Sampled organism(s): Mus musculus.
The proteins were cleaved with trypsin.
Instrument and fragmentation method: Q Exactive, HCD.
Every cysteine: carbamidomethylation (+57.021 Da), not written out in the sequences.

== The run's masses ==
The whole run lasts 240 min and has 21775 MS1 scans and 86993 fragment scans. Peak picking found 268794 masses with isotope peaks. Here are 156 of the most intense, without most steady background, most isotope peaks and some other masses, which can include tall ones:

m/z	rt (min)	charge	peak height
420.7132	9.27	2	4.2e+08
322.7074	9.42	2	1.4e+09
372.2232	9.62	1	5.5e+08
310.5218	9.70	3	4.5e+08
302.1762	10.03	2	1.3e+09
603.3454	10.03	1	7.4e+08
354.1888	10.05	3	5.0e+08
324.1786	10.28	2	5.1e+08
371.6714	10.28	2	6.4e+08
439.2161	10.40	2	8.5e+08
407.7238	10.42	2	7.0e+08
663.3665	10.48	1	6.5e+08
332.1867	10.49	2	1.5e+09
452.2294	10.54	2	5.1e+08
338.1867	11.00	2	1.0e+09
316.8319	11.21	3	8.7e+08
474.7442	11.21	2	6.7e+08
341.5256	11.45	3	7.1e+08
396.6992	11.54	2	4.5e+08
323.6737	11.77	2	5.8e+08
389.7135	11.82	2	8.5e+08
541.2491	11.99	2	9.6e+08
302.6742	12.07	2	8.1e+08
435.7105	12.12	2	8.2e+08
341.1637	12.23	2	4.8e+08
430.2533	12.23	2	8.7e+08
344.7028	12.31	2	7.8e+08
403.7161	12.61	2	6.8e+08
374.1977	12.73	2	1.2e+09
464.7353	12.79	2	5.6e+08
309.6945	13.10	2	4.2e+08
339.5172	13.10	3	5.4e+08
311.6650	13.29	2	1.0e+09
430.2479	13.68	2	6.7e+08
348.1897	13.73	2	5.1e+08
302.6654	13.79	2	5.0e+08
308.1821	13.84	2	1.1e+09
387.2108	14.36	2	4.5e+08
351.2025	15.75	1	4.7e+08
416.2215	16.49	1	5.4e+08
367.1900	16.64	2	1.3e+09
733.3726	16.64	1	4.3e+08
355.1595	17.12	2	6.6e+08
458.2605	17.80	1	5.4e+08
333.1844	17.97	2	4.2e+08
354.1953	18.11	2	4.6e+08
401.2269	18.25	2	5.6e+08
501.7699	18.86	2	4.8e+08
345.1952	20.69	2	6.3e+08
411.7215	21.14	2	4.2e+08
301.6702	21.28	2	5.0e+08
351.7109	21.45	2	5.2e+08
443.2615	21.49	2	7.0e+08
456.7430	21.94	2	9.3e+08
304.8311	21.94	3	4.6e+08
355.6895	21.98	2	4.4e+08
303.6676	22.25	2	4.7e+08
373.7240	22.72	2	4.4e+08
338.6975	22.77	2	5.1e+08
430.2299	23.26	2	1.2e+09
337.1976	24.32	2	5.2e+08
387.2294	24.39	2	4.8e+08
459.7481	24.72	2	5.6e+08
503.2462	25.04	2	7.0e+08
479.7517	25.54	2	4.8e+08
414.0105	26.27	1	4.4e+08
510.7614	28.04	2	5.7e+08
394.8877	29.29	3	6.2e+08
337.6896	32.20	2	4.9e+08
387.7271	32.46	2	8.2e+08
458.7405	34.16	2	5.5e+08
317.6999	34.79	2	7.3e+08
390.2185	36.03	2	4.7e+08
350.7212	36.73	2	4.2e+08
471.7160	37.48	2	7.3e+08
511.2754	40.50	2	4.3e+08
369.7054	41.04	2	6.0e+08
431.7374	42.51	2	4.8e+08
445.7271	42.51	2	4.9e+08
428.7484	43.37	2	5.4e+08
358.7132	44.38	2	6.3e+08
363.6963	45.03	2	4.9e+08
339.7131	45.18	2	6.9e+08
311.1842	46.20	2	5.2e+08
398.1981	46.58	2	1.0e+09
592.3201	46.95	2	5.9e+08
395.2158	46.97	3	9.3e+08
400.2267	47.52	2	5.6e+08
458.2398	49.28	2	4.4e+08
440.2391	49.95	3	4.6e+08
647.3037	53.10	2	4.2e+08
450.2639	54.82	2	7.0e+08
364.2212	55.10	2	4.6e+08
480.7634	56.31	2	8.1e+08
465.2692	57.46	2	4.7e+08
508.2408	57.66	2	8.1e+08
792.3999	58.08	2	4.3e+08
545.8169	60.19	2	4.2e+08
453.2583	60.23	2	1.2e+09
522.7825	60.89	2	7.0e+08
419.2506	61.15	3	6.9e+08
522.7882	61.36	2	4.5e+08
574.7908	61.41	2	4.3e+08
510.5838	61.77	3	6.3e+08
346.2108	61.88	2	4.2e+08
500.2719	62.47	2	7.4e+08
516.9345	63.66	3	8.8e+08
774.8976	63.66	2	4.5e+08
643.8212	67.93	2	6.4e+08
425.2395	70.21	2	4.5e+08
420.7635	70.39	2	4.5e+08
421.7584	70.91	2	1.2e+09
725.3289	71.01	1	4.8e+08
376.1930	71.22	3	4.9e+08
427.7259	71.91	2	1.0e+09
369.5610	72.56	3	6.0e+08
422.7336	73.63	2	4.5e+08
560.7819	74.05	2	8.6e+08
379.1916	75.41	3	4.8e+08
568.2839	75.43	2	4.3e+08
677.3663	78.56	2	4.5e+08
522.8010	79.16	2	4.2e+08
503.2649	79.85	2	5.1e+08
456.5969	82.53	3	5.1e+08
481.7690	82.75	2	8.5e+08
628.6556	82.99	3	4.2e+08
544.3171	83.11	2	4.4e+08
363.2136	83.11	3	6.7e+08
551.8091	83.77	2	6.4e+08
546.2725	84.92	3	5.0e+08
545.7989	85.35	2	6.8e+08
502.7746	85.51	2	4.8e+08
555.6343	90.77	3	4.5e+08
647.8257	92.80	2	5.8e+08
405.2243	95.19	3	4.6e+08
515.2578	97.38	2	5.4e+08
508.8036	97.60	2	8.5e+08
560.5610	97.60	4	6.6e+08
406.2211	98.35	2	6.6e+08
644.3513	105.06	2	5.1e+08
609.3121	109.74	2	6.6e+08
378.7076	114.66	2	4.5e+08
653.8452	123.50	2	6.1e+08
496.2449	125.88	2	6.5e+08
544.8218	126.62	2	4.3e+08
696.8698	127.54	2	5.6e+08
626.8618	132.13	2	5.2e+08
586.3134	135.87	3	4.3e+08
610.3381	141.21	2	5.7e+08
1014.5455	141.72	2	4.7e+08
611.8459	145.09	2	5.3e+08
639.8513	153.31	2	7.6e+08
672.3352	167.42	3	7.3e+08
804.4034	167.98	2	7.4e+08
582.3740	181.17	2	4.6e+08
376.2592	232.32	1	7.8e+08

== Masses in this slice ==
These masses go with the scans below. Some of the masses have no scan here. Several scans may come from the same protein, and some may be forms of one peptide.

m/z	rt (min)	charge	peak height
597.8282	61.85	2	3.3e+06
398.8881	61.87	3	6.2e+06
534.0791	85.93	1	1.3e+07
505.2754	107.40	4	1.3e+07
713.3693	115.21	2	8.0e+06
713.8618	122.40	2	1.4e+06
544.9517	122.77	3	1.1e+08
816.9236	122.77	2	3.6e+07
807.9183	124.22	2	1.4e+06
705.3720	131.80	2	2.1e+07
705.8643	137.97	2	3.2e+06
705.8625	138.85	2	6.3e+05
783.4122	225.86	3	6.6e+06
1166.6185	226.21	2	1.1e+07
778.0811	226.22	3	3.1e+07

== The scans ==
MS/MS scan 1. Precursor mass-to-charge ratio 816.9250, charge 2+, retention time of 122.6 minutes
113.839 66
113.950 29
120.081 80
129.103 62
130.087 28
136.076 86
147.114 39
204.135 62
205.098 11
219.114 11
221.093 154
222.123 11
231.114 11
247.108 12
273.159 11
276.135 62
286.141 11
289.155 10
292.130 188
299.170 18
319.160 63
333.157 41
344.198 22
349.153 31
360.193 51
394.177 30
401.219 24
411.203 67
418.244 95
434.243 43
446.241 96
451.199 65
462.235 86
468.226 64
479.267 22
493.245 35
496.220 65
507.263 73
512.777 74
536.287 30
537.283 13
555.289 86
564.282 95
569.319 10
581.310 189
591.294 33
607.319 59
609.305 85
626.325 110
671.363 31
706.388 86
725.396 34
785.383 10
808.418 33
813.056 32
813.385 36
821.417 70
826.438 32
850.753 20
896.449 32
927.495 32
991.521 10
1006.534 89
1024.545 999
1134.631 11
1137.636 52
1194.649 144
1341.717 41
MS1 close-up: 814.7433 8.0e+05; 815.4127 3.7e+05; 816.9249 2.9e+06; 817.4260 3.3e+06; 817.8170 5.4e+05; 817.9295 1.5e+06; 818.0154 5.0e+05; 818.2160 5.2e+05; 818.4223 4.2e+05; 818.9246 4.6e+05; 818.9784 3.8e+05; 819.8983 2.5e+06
Rank 1: YGAFGLPTTVAHVDGK
Assignment confidence: 0.99
Protein: Glutathione S-transferase kappa 1 (Gstk1, Q9DCM2)
Interpreted peaks: imm. F 120.081, y1-H2O 129.103, y1-NH3 130.087, imm. Y 136.076, y1 147.114, y2 204.135, int. FG 205.098, int. AF 219.114, b2 221.093, int. GAF 276.135, b3 292.130, y3 319.160, int. GAFG 333.157, a5 468.226, b5 496.220, y10++ 512.777, y5-H2O 537.283, y5 555.289, y11++ 569.319, a6 581.310, b6-H2O 591.294, int. PTTVAH 607.319, b6 609.305, y6 626.325, y13++ 671.363, y7 725.396, parent-NH3++ 808.418, y8 826.438, y9 927.495, y10-H2O 1006.534, y10 1024.545, y11 1137.636, y12 1194.649, y13 1341.717

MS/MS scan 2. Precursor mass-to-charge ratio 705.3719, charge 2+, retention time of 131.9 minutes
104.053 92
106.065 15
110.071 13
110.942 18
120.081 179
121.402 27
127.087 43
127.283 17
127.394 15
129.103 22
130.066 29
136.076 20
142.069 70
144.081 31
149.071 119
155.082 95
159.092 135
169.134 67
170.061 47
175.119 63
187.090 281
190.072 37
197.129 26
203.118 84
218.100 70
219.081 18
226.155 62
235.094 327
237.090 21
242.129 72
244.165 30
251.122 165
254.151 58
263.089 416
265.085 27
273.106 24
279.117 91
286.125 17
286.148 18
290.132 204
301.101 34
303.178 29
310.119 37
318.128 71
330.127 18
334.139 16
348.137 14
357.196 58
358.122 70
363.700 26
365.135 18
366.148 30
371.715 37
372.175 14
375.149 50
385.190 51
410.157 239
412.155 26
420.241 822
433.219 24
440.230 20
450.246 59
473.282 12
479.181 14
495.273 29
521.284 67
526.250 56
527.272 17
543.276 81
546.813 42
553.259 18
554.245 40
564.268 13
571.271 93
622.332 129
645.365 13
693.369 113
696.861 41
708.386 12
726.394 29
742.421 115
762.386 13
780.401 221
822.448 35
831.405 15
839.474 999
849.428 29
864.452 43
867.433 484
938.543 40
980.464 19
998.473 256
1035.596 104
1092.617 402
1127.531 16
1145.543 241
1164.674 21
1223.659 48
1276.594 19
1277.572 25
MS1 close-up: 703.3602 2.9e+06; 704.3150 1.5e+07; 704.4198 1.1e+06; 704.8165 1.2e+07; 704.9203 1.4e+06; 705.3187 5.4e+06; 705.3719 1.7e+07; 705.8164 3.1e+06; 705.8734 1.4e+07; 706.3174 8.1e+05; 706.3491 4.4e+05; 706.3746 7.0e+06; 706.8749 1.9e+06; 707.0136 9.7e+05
Rank 1: WMGPVPPTANARL
Assignment confidence: 0.99
Protein: Glutathione S-transferase kappa 1 (Gstk1, Q9DCM2)
Interpreted peaks: imm. M 104.053, imm. W 159.092, int. GPV 254.151, int. MGP 286.125, a2 290.132, b2 318.128, y7++ 371.715, b3 375.149, int. MGPV 385.190, y8++ 420.241, y4 473.282, a5 543.276, y11++ 546.813, b5-H2O 553.259, b5 571.271, y6 645.365, parent-NH3++ 696.861, y7 742.421, y8-NH3 822.448, y8 839.474, y9 938.543, y10 1035.596, y11 1092.617, y12 1223.659
Another precursor seems to contribute: MMFMSSATAFQR (2+), giving y1 175.119, b2 263.089, y2 303.178, b3 410.157, y3 450.246, y4 521.284, y5 622.332, y6 693.369, y7 780.401, y8 867.433, y9 998.473, y10 1145.543

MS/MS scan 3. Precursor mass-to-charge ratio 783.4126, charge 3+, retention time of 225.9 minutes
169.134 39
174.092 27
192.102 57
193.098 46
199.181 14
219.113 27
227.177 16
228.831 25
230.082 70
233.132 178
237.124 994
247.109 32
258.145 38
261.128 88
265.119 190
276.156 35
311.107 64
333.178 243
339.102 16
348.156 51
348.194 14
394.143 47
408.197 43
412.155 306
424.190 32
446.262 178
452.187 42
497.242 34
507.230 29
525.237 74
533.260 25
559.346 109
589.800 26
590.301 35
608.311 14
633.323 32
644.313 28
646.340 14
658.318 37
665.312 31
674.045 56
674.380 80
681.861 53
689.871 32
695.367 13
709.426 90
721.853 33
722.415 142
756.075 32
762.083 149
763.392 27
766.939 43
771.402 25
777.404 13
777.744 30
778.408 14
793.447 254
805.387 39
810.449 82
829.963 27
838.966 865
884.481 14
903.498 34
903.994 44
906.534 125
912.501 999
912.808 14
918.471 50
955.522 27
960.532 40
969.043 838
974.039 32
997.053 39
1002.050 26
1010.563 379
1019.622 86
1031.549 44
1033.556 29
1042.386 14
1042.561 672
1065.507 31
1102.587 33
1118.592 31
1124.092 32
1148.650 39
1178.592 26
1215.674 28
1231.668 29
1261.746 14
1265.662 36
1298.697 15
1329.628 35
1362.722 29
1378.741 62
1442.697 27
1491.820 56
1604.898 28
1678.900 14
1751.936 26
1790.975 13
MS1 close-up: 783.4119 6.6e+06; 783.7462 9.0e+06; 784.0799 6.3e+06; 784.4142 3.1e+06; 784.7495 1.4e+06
Rank 1: TYM[Oxidation]LFGSDRLELLAYLLGEK
Assignment confidence: 0.99
Protein: Glutathione S-transferase kappa 1 (Gstk1, Q9DCM2)
Interpreted peaks: int. LL-CO 199.181, int. LL 227.177, int. M[Oxidation]L-CO 233.132, a2 237.124, b2-H2O 247.109, y2-H2O 258.145, int. M[Oxidation]L 261.128, b2 265.119, y2 276.156, int. YM[Oxidation] 311.107, y3 333.178, b3-CH4SO 348.156, int. LAY 348.194, b3-H2O 394.143, int. M[Oxidation]LF 408.197, b3 412.155, int. YM[Oxidation]L 424.190, y4 446.262, a4 497.242, b4-H2O 507.230, b4 525.237, y5 559.346, b5-CH4SO 608.311, b11++ 665.312, y12++ 709.426, b12++ 721.853, y6 722.415, parent-CH4SO+++ 762.083, y13++ 766.939, parent-H2O+++ 777.404, parent-NH3+++ 777.744, y7 793.447, y14++ 810.449, y15-H2O++ 829.963, y15++ 838.966, y16-H2O++ 903.498, y16-NH3++ 903.994, y8 906.534, y16++ 912.501, y17-NH3++ 960.532, y17++ 969.043, y18-CH4SO++ 1010.563, y9 1019.622, y18-H2O++ 1033.556, y18++ 1042.561, y19++ 1124.092, y10 1148.650, y11 1261.746, b11 1329.628, b12 1442.697

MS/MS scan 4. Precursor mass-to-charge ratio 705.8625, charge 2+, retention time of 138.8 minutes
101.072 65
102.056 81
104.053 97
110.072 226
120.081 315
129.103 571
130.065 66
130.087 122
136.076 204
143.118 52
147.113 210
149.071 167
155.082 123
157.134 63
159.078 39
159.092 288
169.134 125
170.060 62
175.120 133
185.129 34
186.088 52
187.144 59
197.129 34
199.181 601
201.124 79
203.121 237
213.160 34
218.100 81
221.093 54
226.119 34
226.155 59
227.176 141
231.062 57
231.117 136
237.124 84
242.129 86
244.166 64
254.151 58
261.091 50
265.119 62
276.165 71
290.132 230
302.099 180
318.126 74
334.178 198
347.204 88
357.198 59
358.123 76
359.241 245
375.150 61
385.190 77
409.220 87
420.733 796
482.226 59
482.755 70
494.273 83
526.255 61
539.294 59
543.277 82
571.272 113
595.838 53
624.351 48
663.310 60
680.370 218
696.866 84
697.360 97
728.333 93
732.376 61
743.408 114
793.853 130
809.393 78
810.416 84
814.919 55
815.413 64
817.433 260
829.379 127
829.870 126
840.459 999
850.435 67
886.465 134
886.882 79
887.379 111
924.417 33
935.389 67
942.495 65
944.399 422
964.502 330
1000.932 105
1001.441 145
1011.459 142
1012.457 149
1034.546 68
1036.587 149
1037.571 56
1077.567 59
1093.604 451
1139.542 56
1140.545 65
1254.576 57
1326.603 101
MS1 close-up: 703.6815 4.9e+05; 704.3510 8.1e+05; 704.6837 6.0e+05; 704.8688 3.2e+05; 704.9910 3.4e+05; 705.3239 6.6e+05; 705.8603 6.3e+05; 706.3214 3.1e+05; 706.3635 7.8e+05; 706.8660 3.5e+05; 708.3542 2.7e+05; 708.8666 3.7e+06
Rank 1: WMGPVPPTAN[Deamidated]ARL
Assignment confidence: 0.40
Protein: Glutathione S-transferase kappa 1 (Gstk1, Q9DCM2), if the peptide is right
Interpreted peaks: imm. M 104.053, imm. W 159.092, int. GPV 254.151, a2 290.132, b2 318.126, y3 359.241, b3 375.150, int. MGPV 385.190, y8++ 420.733, int. PPTAN[Deamidated] 482.226, a5 543.277, b5 571.272, parent-H2O++ 696.866, parent-NH3++ 697.360, y7 743.408, y8 840.459, y10 1036.587, y11 1093.604

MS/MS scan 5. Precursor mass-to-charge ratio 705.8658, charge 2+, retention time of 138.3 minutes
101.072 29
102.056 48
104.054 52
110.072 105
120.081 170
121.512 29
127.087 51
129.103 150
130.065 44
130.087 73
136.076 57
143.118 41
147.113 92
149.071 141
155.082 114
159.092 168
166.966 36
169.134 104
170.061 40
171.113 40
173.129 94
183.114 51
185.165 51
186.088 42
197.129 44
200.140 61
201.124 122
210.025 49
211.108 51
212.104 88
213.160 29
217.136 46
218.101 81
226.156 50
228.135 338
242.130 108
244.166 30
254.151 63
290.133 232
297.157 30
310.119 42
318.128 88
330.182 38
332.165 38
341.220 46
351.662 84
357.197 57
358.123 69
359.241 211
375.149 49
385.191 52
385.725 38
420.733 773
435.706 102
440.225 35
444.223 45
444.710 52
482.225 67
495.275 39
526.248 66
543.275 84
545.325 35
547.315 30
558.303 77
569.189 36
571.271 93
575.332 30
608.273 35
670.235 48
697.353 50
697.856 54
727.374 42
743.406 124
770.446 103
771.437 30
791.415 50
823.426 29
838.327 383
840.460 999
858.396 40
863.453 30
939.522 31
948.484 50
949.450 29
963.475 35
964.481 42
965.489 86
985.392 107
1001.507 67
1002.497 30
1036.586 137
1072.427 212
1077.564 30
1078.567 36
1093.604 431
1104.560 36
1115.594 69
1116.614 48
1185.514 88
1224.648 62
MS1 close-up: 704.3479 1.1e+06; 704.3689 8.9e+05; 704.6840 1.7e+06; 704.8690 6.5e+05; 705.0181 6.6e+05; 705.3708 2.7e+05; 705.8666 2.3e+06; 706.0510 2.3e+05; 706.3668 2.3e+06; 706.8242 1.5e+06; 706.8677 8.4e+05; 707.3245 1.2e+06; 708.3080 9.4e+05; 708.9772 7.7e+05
Relative to scan 2, this peptide measures about 0.99 Da heavier. The peaks in common include that scan's b2, b3 and b5. Moved by the same mass, divided by the ion's charge: scan 2's y7 to 743.406, y8 to 840.460, y8++ to 420.733, y9 to 939.522, y10 to 1036.586.
Rank 1: WMGPVPPTAN[Deamidated]ARL
Assignment confidence: 0.95
Protein: Glutathione S-transferase kappa 1 (Gstk1, Q9DCM2)
Interpreted peaks: imm. M 104.054, imm. W 159.092, int. GPV 254.151, a2 290.133, b2 318.128, y3 359.241, b3 375.149, int. MGPV 385.191, y8++ 420.733, int. PPTAN[Deamidated] 482.225, a5 543.275, b5 571.271, parent-NH3++ 697.353, parent-NH3++ M+1 697.856, y7 743.406, y8-NH3 823.426, y8 840.460, y9 939.522, y10 1036.586, y11 1093.604, y12 1224.648

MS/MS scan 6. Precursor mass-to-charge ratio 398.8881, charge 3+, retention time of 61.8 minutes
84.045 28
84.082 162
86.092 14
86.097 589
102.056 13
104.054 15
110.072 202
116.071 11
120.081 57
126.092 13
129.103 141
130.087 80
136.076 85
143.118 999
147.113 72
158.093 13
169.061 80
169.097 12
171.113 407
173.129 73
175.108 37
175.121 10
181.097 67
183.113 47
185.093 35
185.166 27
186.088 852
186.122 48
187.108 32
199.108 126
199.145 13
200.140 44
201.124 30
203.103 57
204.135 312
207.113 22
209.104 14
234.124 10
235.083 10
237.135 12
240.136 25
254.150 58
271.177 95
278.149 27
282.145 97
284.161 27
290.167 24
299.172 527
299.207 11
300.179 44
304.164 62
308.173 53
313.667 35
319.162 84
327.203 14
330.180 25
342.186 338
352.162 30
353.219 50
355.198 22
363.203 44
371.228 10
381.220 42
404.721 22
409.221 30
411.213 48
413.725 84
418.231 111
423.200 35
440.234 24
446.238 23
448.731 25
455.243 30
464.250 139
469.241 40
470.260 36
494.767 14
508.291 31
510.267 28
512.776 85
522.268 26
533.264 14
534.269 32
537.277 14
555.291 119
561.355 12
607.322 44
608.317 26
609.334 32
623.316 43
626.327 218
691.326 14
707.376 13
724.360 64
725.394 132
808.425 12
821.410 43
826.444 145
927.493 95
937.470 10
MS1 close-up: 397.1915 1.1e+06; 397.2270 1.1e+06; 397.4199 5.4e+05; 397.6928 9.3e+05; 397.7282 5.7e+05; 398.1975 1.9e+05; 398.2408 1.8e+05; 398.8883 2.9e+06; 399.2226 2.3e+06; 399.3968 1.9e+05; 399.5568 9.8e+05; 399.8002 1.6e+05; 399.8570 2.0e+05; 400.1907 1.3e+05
Against scan 1, the neutral mass is about 438.19 Da lighter. Shared peaks include that scan's y2, y3, y5, y6, y7, y8, y9 and y10++. Moved by the same mass: that scan's b6 to 171.113 (b2 here).
Rank 1: GLPTTVAHVDGK
Assignment confidence: 0.99
Protein: Glutathione S-transferase kappa 1 (Gstk1, Q9DCM2)
Interpreted peaks: imm. K-NH3 84.082, imm. L/I 86.097, imm. H 110.072, y1-H2O 129.103, y1-NH3 130.087, a2 143.118, y1 147.113, b2 171.113, int. TV-CO 173.129, int. TT-CO 175.108, int. PT-H2O 181.097, int. TV-H2O 183.113, int. TT-H2O 185.093, y2-H2O 186.122, y2-NH3 187.108, int. PT 199.108, int. TV 201.124, int. TT 203.103, y2 204.135, int. AH 209.104, int. HV 237.135, y5++ 278.149, int. VAH 308.173, y6++ 313.667, y3 319.162, y10+++ 342.186, int. HVD 352.162, y7++ 363.203, y8-H2O++ 404.721, int. TVAH 409.221, y8++ 413.725, y4 418.231, int. AHVD 423.200, y9-H2O++ 455.243, y9++ 464.250, b5 470.260, y10++ 512.776, y5-H2O 537.277, y5 555.291, int. PTTVAH 607.322, y6-H2O 608.317, y6 626.327, y7 725.394, y8 826.444, y9 927.493

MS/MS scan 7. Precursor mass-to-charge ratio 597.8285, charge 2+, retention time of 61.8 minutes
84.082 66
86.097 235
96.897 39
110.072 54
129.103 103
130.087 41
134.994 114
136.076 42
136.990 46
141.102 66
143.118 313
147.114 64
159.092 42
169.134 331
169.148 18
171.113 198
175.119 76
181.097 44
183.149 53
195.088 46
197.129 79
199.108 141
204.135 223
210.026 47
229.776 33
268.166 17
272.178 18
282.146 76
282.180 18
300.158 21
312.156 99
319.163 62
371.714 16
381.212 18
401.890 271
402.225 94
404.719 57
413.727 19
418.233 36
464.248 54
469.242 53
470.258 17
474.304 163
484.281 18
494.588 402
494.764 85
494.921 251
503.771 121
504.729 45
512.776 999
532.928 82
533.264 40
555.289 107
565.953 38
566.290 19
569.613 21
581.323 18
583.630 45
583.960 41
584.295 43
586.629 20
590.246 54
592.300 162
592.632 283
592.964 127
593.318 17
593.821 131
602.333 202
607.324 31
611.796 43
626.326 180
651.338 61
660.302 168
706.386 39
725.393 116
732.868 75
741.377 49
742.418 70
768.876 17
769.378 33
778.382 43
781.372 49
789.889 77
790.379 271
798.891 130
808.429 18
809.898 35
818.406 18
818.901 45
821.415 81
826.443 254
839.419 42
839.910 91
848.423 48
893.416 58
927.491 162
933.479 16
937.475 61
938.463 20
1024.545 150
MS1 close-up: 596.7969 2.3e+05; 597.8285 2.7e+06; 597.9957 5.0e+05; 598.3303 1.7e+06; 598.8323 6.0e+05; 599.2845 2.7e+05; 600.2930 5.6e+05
Same neutral mass as scan 6, in a different charge state and at about the same time. Recurring here: scan 6's y5, y6, y7, y8, y8++, y9, y9++ and y10++.
Rank 1: GLPTTVAHVDGK
Assignment confidence: 0.99
Protein: Glutathione S-transferase kappa 1 (Gstk1, Q9DCM2)
Interpreted peaks: imm. K-NH3 84.082, imm. L/I 86.097, imm. H 110.072, y1-H2O 129.103, y1-NH3 130.087, a2 143.118, y1 147.114, b2 171.113, y2 204.135, b3 268.166, int. PTT-H2O 282.146, int. PTT 300.158, y3 319.163, y8-H2O++ 404.719, y8++ 413.727, y4 418.233, y9++ 464.248, b5 470.258, y10-H2O++ 503.771, y10++ 512.776, y5 555.289, int. PTTVAH 607.324, y6 626.326, y7 725.393, y8-H2O 808.429, y8 826.443, y9 927.491, y10 1024.545

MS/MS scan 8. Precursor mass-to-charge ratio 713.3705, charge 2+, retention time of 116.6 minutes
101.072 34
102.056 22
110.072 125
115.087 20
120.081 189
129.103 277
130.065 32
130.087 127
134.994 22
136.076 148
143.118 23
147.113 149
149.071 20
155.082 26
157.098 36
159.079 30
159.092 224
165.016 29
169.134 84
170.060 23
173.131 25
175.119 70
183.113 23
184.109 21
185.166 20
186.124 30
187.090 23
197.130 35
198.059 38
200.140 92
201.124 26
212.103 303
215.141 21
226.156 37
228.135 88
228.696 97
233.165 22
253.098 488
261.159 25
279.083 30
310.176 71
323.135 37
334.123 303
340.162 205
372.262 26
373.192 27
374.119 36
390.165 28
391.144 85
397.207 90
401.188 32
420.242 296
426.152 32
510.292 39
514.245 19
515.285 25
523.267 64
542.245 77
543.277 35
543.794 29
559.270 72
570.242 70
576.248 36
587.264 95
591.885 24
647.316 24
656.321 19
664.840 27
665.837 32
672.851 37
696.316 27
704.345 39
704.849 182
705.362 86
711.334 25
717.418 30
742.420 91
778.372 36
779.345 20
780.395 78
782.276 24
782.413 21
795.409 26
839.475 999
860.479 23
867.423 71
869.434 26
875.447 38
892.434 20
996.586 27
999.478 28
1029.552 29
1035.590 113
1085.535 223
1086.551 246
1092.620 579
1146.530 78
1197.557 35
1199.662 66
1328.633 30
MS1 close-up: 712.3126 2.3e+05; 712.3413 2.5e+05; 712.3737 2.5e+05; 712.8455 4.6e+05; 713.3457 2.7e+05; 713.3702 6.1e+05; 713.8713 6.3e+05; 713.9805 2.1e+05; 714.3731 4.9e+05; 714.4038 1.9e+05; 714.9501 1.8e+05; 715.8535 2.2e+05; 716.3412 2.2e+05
Compared with scan 2, this peptide measures about 16.00 Da heavier. The peaks in common include scan 2's y7, y8, y8++, y10 and y11. Shifted by that mass: that scan's b2 to 334.123, b3 to 391.144, b5 to 587.264.
Rank 1: WM[Oxidation]GPVPPTANARL
Assignment confidence: 0.90
Protein: Glutathione S-transferase kappa 1 (Gstk1, Q9DCM2)
Interpreted peaks: imm. W 159.092, b2 334.123, b3 391.144, int. M[Oxidation]GPV 401.188, y8++ 420.242, b5-CH4SO 523.267, a5 559.270, b5 587.264, parent-NH3++ 704.849, y7 742.420, y8 839.475, y10 1035.590, y11 1092.620

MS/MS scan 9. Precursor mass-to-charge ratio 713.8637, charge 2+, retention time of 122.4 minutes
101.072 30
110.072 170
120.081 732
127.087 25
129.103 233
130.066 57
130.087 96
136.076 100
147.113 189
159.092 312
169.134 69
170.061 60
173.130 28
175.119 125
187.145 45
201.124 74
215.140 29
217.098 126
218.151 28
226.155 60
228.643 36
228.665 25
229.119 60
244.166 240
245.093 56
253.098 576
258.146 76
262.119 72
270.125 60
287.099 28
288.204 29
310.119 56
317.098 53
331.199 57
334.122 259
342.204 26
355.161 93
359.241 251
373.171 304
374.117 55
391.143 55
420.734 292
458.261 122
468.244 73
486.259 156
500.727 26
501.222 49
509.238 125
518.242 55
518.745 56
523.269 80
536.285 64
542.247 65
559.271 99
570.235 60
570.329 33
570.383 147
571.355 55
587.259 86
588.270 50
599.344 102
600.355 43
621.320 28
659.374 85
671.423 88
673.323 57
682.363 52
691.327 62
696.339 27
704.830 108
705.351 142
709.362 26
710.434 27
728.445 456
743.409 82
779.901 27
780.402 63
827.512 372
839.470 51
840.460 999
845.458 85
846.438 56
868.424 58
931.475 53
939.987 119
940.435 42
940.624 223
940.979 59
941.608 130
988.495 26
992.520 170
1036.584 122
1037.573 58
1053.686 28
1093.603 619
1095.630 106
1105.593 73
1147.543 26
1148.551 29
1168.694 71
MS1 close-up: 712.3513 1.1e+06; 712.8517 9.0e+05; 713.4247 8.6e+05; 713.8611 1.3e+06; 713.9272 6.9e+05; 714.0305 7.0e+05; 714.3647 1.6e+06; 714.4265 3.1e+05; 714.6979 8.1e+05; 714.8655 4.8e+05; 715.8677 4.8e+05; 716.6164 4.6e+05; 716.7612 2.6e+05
Relative to scan 8, this peptide measures about 0.99 Da heavier. The peaks in common include that scan's b2 and b3. Moved by the same mass, divided by the ion's charge: scan 8's y7 to 743.409, y8 to 840.460, y8++ to 420.734, y10 to 1036.584, y11 to 1093.603.
Rank 1: WM[Oxidation]GPVPPTAN[Deamidated]ARL
Assignment confidence: 0.85
Not ruled out: W[Oxidation]MGPVPPTAN[Deamidated]ARL 0.05
Protein: Glutathione S-transferase kappa 1 (Gstk1, Q9DCM2)
Interpreted peaks (best match): imm. W 159.092, b2-CH4SO 270.125, y2 288.204, b2 334.122, y3 359.241, b3 391.143, y8++ 420.734, b5-CH4SO 523.269, parent-NH3++ 705.351, y7 743.409, y8 840.460, y10 1036.584, y11 1093.603

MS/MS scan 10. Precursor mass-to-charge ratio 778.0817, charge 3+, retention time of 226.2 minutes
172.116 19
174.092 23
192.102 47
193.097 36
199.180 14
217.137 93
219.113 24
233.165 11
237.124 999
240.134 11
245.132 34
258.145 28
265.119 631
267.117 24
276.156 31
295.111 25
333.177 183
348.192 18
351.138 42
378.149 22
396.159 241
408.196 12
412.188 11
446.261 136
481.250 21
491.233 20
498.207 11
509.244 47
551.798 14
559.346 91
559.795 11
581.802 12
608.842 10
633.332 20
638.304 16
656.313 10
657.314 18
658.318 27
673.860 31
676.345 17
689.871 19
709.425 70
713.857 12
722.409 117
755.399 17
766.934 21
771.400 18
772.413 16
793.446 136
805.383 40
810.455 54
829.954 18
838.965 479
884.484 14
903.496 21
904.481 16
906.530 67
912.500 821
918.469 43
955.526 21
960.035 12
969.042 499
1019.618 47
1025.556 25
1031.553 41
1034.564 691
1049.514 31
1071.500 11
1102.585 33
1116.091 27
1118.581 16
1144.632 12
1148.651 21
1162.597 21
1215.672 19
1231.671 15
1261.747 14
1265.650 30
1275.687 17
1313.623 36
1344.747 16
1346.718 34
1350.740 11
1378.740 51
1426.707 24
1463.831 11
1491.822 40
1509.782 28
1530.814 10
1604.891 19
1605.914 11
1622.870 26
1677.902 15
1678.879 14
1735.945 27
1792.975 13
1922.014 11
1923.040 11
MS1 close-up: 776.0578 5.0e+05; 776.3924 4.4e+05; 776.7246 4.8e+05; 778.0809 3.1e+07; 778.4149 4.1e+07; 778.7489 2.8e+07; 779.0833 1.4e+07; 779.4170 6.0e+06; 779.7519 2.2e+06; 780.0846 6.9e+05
Compared with scan 3, the neutral mass is about 15.99 Da lighter. The peaks in common include that scan's y10, y11, y12++, y13++, y14++, y15++, y16++ and y17++. Shifted by that mass, divided by the ion's charge: scan 3's b3 to 396.159, b4 to 509.244, b11 to 1313.623, b11++ to 657.314, b12 to 1426.707.
Rank 1: TYMLFGSDRLELLAYLLGEK
Assignment confidence: 0.99
Protein: Glutathione S-transferase kappa 1 (Gstk1, Q9DCM2)
Interpreted peaks: int. ML-CO 217.137, a2 237.124, int. ML 245.132, y2-H2O 258.145, b2 265.119, int. YM-CO 267.117, y2 276.156, int. YM 295.111, y3 333.177, int. LAY 348.192, b3-H2O 378.149, b3 396.159, int. YML 408.196, y4 446.261, a4 481.250, b4-H2O 491.233, b4 509.244, y5 559.346, b5-H2O 638.304, b5 656.313, b11++ 657.314, y12++ 709.425, b12++ 713.857, y6 722.409, y13++ 766.934, parent-NH3+++ 772.413, y7 793.446, y14++ 810.455, y15-H2O++ 829.954, y15++ 838.965, y16-H2O++ 903.496, y8 906.530, y16++ 912.500, y17-H2O++ 960.035, y17++ 969.042, y9 1019.618, y18-H2O++ 1025.556, y18++ 1034.564, b9 1071.500, y19++ 1116.091, y10 1148.651, y11 1261.747, b11 1313.623, b12 1426.707

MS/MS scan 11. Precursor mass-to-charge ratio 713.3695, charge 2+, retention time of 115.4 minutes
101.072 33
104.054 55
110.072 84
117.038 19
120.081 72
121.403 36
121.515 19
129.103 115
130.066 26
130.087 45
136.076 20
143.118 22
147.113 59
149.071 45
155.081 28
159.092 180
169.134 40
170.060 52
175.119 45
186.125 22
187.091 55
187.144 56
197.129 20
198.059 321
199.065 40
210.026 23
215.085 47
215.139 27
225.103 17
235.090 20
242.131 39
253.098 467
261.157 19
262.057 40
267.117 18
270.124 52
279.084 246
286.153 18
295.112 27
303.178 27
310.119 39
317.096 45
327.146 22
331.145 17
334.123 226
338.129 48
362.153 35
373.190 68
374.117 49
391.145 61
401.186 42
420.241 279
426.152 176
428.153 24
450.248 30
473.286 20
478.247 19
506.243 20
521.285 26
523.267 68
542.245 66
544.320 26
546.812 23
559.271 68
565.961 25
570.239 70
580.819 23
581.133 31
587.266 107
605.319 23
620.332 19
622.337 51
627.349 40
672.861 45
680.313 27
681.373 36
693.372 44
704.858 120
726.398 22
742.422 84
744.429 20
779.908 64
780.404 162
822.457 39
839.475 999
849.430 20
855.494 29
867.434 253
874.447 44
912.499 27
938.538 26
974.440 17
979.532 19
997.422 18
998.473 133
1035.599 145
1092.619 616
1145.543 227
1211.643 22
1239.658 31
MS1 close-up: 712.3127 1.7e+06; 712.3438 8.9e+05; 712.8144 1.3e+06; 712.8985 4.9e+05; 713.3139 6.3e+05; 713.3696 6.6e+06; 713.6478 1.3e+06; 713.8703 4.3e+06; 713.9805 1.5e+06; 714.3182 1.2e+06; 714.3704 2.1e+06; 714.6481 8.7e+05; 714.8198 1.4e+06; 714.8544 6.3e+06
Same precursor as scan 8. Recurring here: scan 8's b2, b3, b5, y7, y8, y8++, y10 and y11.
Rank 1: WM[Oxidation]GPVPPTANARL
Assignment confidence: 0.99
Protein: Glutathione S-transferase kappa 1 (Gstk1, Q9DCM2)
Interpreted peaks: imm. M 104.054, imm. W 159.092, b2-CH4SO 270.124, b3-CH4SO 327.146, b2 334.123, b3 391.145, int. M[Oxidation]GPV 401.186, y8++ 420.241, y4 473.286, b5-CH4SO 523.267, y5 544.320, y11++ 546.812, a5 559.271, b5 587.266, y12++ 620.332, parent-CH4SO++ 681.373, parent-NH3++ 704.858, y7 742.422, y8 839.475, y9 938.538, y10 1035.599, y11 1092.619, y12 1239.658
Another precursor seems to contribute: M[Oxidation]MFMSSATAFQR (2+), giving y1 175.119, b2 279.084, y2 303.178, b3 426.152, y3 450.248, y4 521.285, y6 693.372, y7 780.404, y8 867.434, y9 998.473, y10 1145.543

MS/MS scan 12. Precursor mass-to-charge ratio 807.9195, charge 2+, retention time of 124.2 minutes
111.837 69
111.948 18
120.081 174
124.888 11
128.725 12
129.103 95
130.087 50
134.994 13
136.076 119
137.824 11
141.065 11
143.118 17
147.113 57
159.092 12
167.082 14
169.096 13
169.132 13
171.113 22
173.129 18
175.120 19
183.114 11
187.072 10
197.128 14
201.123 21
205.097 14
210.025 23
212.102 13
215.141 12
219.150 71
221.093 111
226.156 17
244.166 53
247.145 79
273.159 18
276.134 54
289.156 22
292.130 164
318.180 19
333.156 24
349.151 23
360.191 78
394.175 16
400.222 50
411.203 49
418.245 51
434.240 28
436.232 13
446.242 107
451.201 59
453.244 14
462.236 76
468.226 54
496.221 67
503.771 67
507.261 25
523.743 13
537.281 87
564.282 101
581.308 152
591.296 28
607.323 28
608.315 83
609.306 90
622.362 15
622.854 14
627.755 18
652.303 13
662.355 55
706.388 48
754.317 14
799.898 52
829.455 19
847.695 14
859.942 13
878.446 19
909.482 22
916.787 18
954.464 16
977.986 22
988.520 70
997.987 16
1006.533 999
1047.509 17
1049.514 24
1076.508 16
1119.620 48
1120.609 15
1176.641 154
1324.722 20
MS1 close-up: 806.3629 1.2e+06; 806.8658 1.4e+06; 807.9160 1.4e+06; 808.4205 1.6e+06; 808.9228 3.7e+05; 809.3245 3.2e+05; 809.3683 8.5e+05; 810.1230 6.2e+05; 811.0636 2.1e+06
Compared with scan 1, this peptide measures about 18.01 Da lighter. Shared peaks include that scan's b2, b3, b5, b6 and y1. Shifted by that mass, divided by the ion's charge: scan 1's y5 to 537.281, y6 to 608.315, y9 to 909.482, y10 to 1006.533, y10++ to 503.771.
Rank 1: YGAFGLPTTVAHVD[Dehydrated]GK
Assignment confidence: 0.80
Protein: Glutathione S-transferase kappa 1 (Gstk1, Q9DCM2), if the peptide is right
Interpreted peaks: imm. F 120.081, y1-H2O 129.103, y1-NH3 130.087, imm. Y 136.076, int. GL-CO 143.118, y1 147.113, int. GL 171.113, int. TV-CO 173.129, int. TV-H2O 183.114, int. TV 201.123, int. FG 205.097, b2 221.093, int. GAF 276.134, b3 292.130, int. FGL 318.180, int. GAFG 333.156, y4 400.222, y9-H2O++ 446.242, a5 468.226, b5 496.221, y10++ 503.771, y5 537.281, a6 581.308, b6-H2O 591.296, int. PTTVAH 607.323, y6 608.315, b6 609.306, y13++ 662.355, y9 909.482, y10-H2O 988.520, y10 1006.533, y11 1119.620, y12 1176.641

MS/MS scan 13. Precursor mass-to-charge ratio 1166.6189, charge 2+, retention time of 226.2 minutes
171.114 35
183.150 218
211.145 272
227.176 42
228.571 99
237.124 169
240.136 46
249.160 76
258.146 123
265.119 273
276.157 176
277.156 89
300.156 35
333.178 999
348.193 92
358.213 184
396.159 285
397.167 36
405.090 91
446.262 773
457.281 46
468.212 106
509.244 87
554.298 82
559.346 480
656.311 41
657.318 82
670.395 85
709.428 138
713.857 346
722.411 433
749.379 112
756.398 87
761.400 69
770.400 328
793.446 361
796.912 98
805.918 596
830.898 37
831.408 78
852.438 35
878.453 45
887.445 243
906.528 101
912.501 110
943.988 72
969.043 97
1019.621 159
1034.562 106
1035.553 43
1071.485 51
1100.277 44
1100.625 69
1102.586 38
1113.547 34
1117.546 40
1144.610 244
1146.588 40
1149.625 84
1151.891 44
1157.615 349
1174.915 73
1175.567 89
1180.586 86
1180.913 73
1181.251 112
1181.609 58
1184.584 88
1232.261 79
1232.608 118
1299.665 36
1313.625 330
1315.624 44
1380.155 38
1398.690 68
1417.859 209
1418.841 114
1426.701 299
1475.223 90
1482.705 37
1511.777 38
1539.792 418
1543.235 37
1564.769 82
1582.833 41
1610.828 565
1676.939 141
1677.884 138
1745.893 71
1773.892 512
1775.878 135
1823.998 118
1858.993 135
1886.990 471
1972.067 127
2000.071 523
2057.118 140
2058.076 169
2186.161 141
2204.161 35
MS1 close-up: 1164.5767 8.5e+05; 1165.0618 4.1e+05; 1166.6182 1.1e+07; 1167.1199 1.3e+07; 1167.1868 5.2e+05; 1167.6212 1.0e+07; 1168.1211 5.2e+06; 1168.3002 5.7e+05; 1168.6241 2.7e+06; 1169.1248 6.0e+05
The same neutral mass as scan 10, in a different charge state and at about the same time. The peaks in common include scan 10's y6, y7, y8, y9, y12++, y16++, y17++ and y18++.
Rank 1: TYMLFGSDRLELLAYLLGEK
Assignment confidence: 0.99
Protein: Glutathione S-transferase kappa 1 (Gstk1, Q9DCM2)
Interpreted peaks: int. LG 171.114, int. LL 227.176, a2 237.124, int. YL-CO 249.160, y2-H2O 258.146, b2 265.119, y2 276.157, int. YL 277.156, int. LGE 300.156, y3 333.178, int. LAY 348.193, b3 396.159, y4 446.262, b4 509.244, y5 559.346, b5 656.311, b11++ 657.318, y12++ 709.428, b12++ 713.857, y6 722.411, b13-H2O++ 761.400, b13++ 770.400, y7 793.446, b14-H2O++ 796.912, b14++ 805.918, b15-H2O++ 878.453, b15++ 887.445, y8 906.528, y16++ 912.501, b16++ 943.988, y17++ 969.043, y9 1019.621, y18++ 1034.562, b9 1071.485, parent-H2O++ 1157.615, b10 1184.584, b11 1313.625, y12 1417.859, b12 1426.701, b13 1539.792, a14 1582.833, b14 1610.828, y15 1676.939, a15 1745.893, b15 1773.892, y16 1823.998, a16 1858.993, b16 1886.990, a17 1972.067, b17 2000.071

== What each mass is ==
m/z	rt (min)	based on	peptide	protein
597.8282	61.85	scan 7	GLPTTVAHVDGK	Gstk1
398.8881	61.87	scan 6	GLPTTVAHVDGK	Gstk1
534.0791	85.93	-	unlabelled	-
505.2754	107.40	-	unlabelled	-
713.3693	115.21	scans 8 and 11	WM[Oxidation]GPVPPTANARL	Gstk1
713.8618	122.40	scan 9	WM[Oxidation]GPVPPTAN[Deamidated]ARL (site uncertain)	Gstk1
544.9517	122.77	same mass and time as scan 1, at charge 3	YGAFGLPTTVAHVDGK	Gstk1
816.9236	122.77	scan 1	YGAFGLPTTVAHVDGK	Gstk1
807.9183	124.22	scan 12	YGAFGLPTTVAHVD[Dehydrated]GK (uncertain)	Gstk1, if the peptide is right
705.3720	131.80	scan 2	WMGPVPPTANARL	Gstk1
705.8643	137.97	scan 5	WMGPVPPTAN[Deamidated]ARL	Gstk1
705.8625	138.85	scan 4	WMGPVPPTAN[Deamidated]ARL (only a guess)	Gstk1, if the peptide is right
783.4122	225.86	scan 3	TYM[Oxidation]LFGSDRLELLAYLLGEK	Gstk1
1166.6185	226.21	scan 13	TYMLFGSDRLELLAYLLGEK	Gstk1
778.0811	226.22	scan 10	TYMLFGSDRLELLAYLLGEK	Gstk1

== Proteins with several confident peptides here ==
- Scans 1, 2, 3, 5, 6, 7, 8, 9, 10, 11 and 13: 4 peptides of Glutathione S-transferase kappa 1 (Gstk1, Q9DCM2). These scans cover residues 178-226 of its 226 residues. Scans 4 and 12 may belong here too.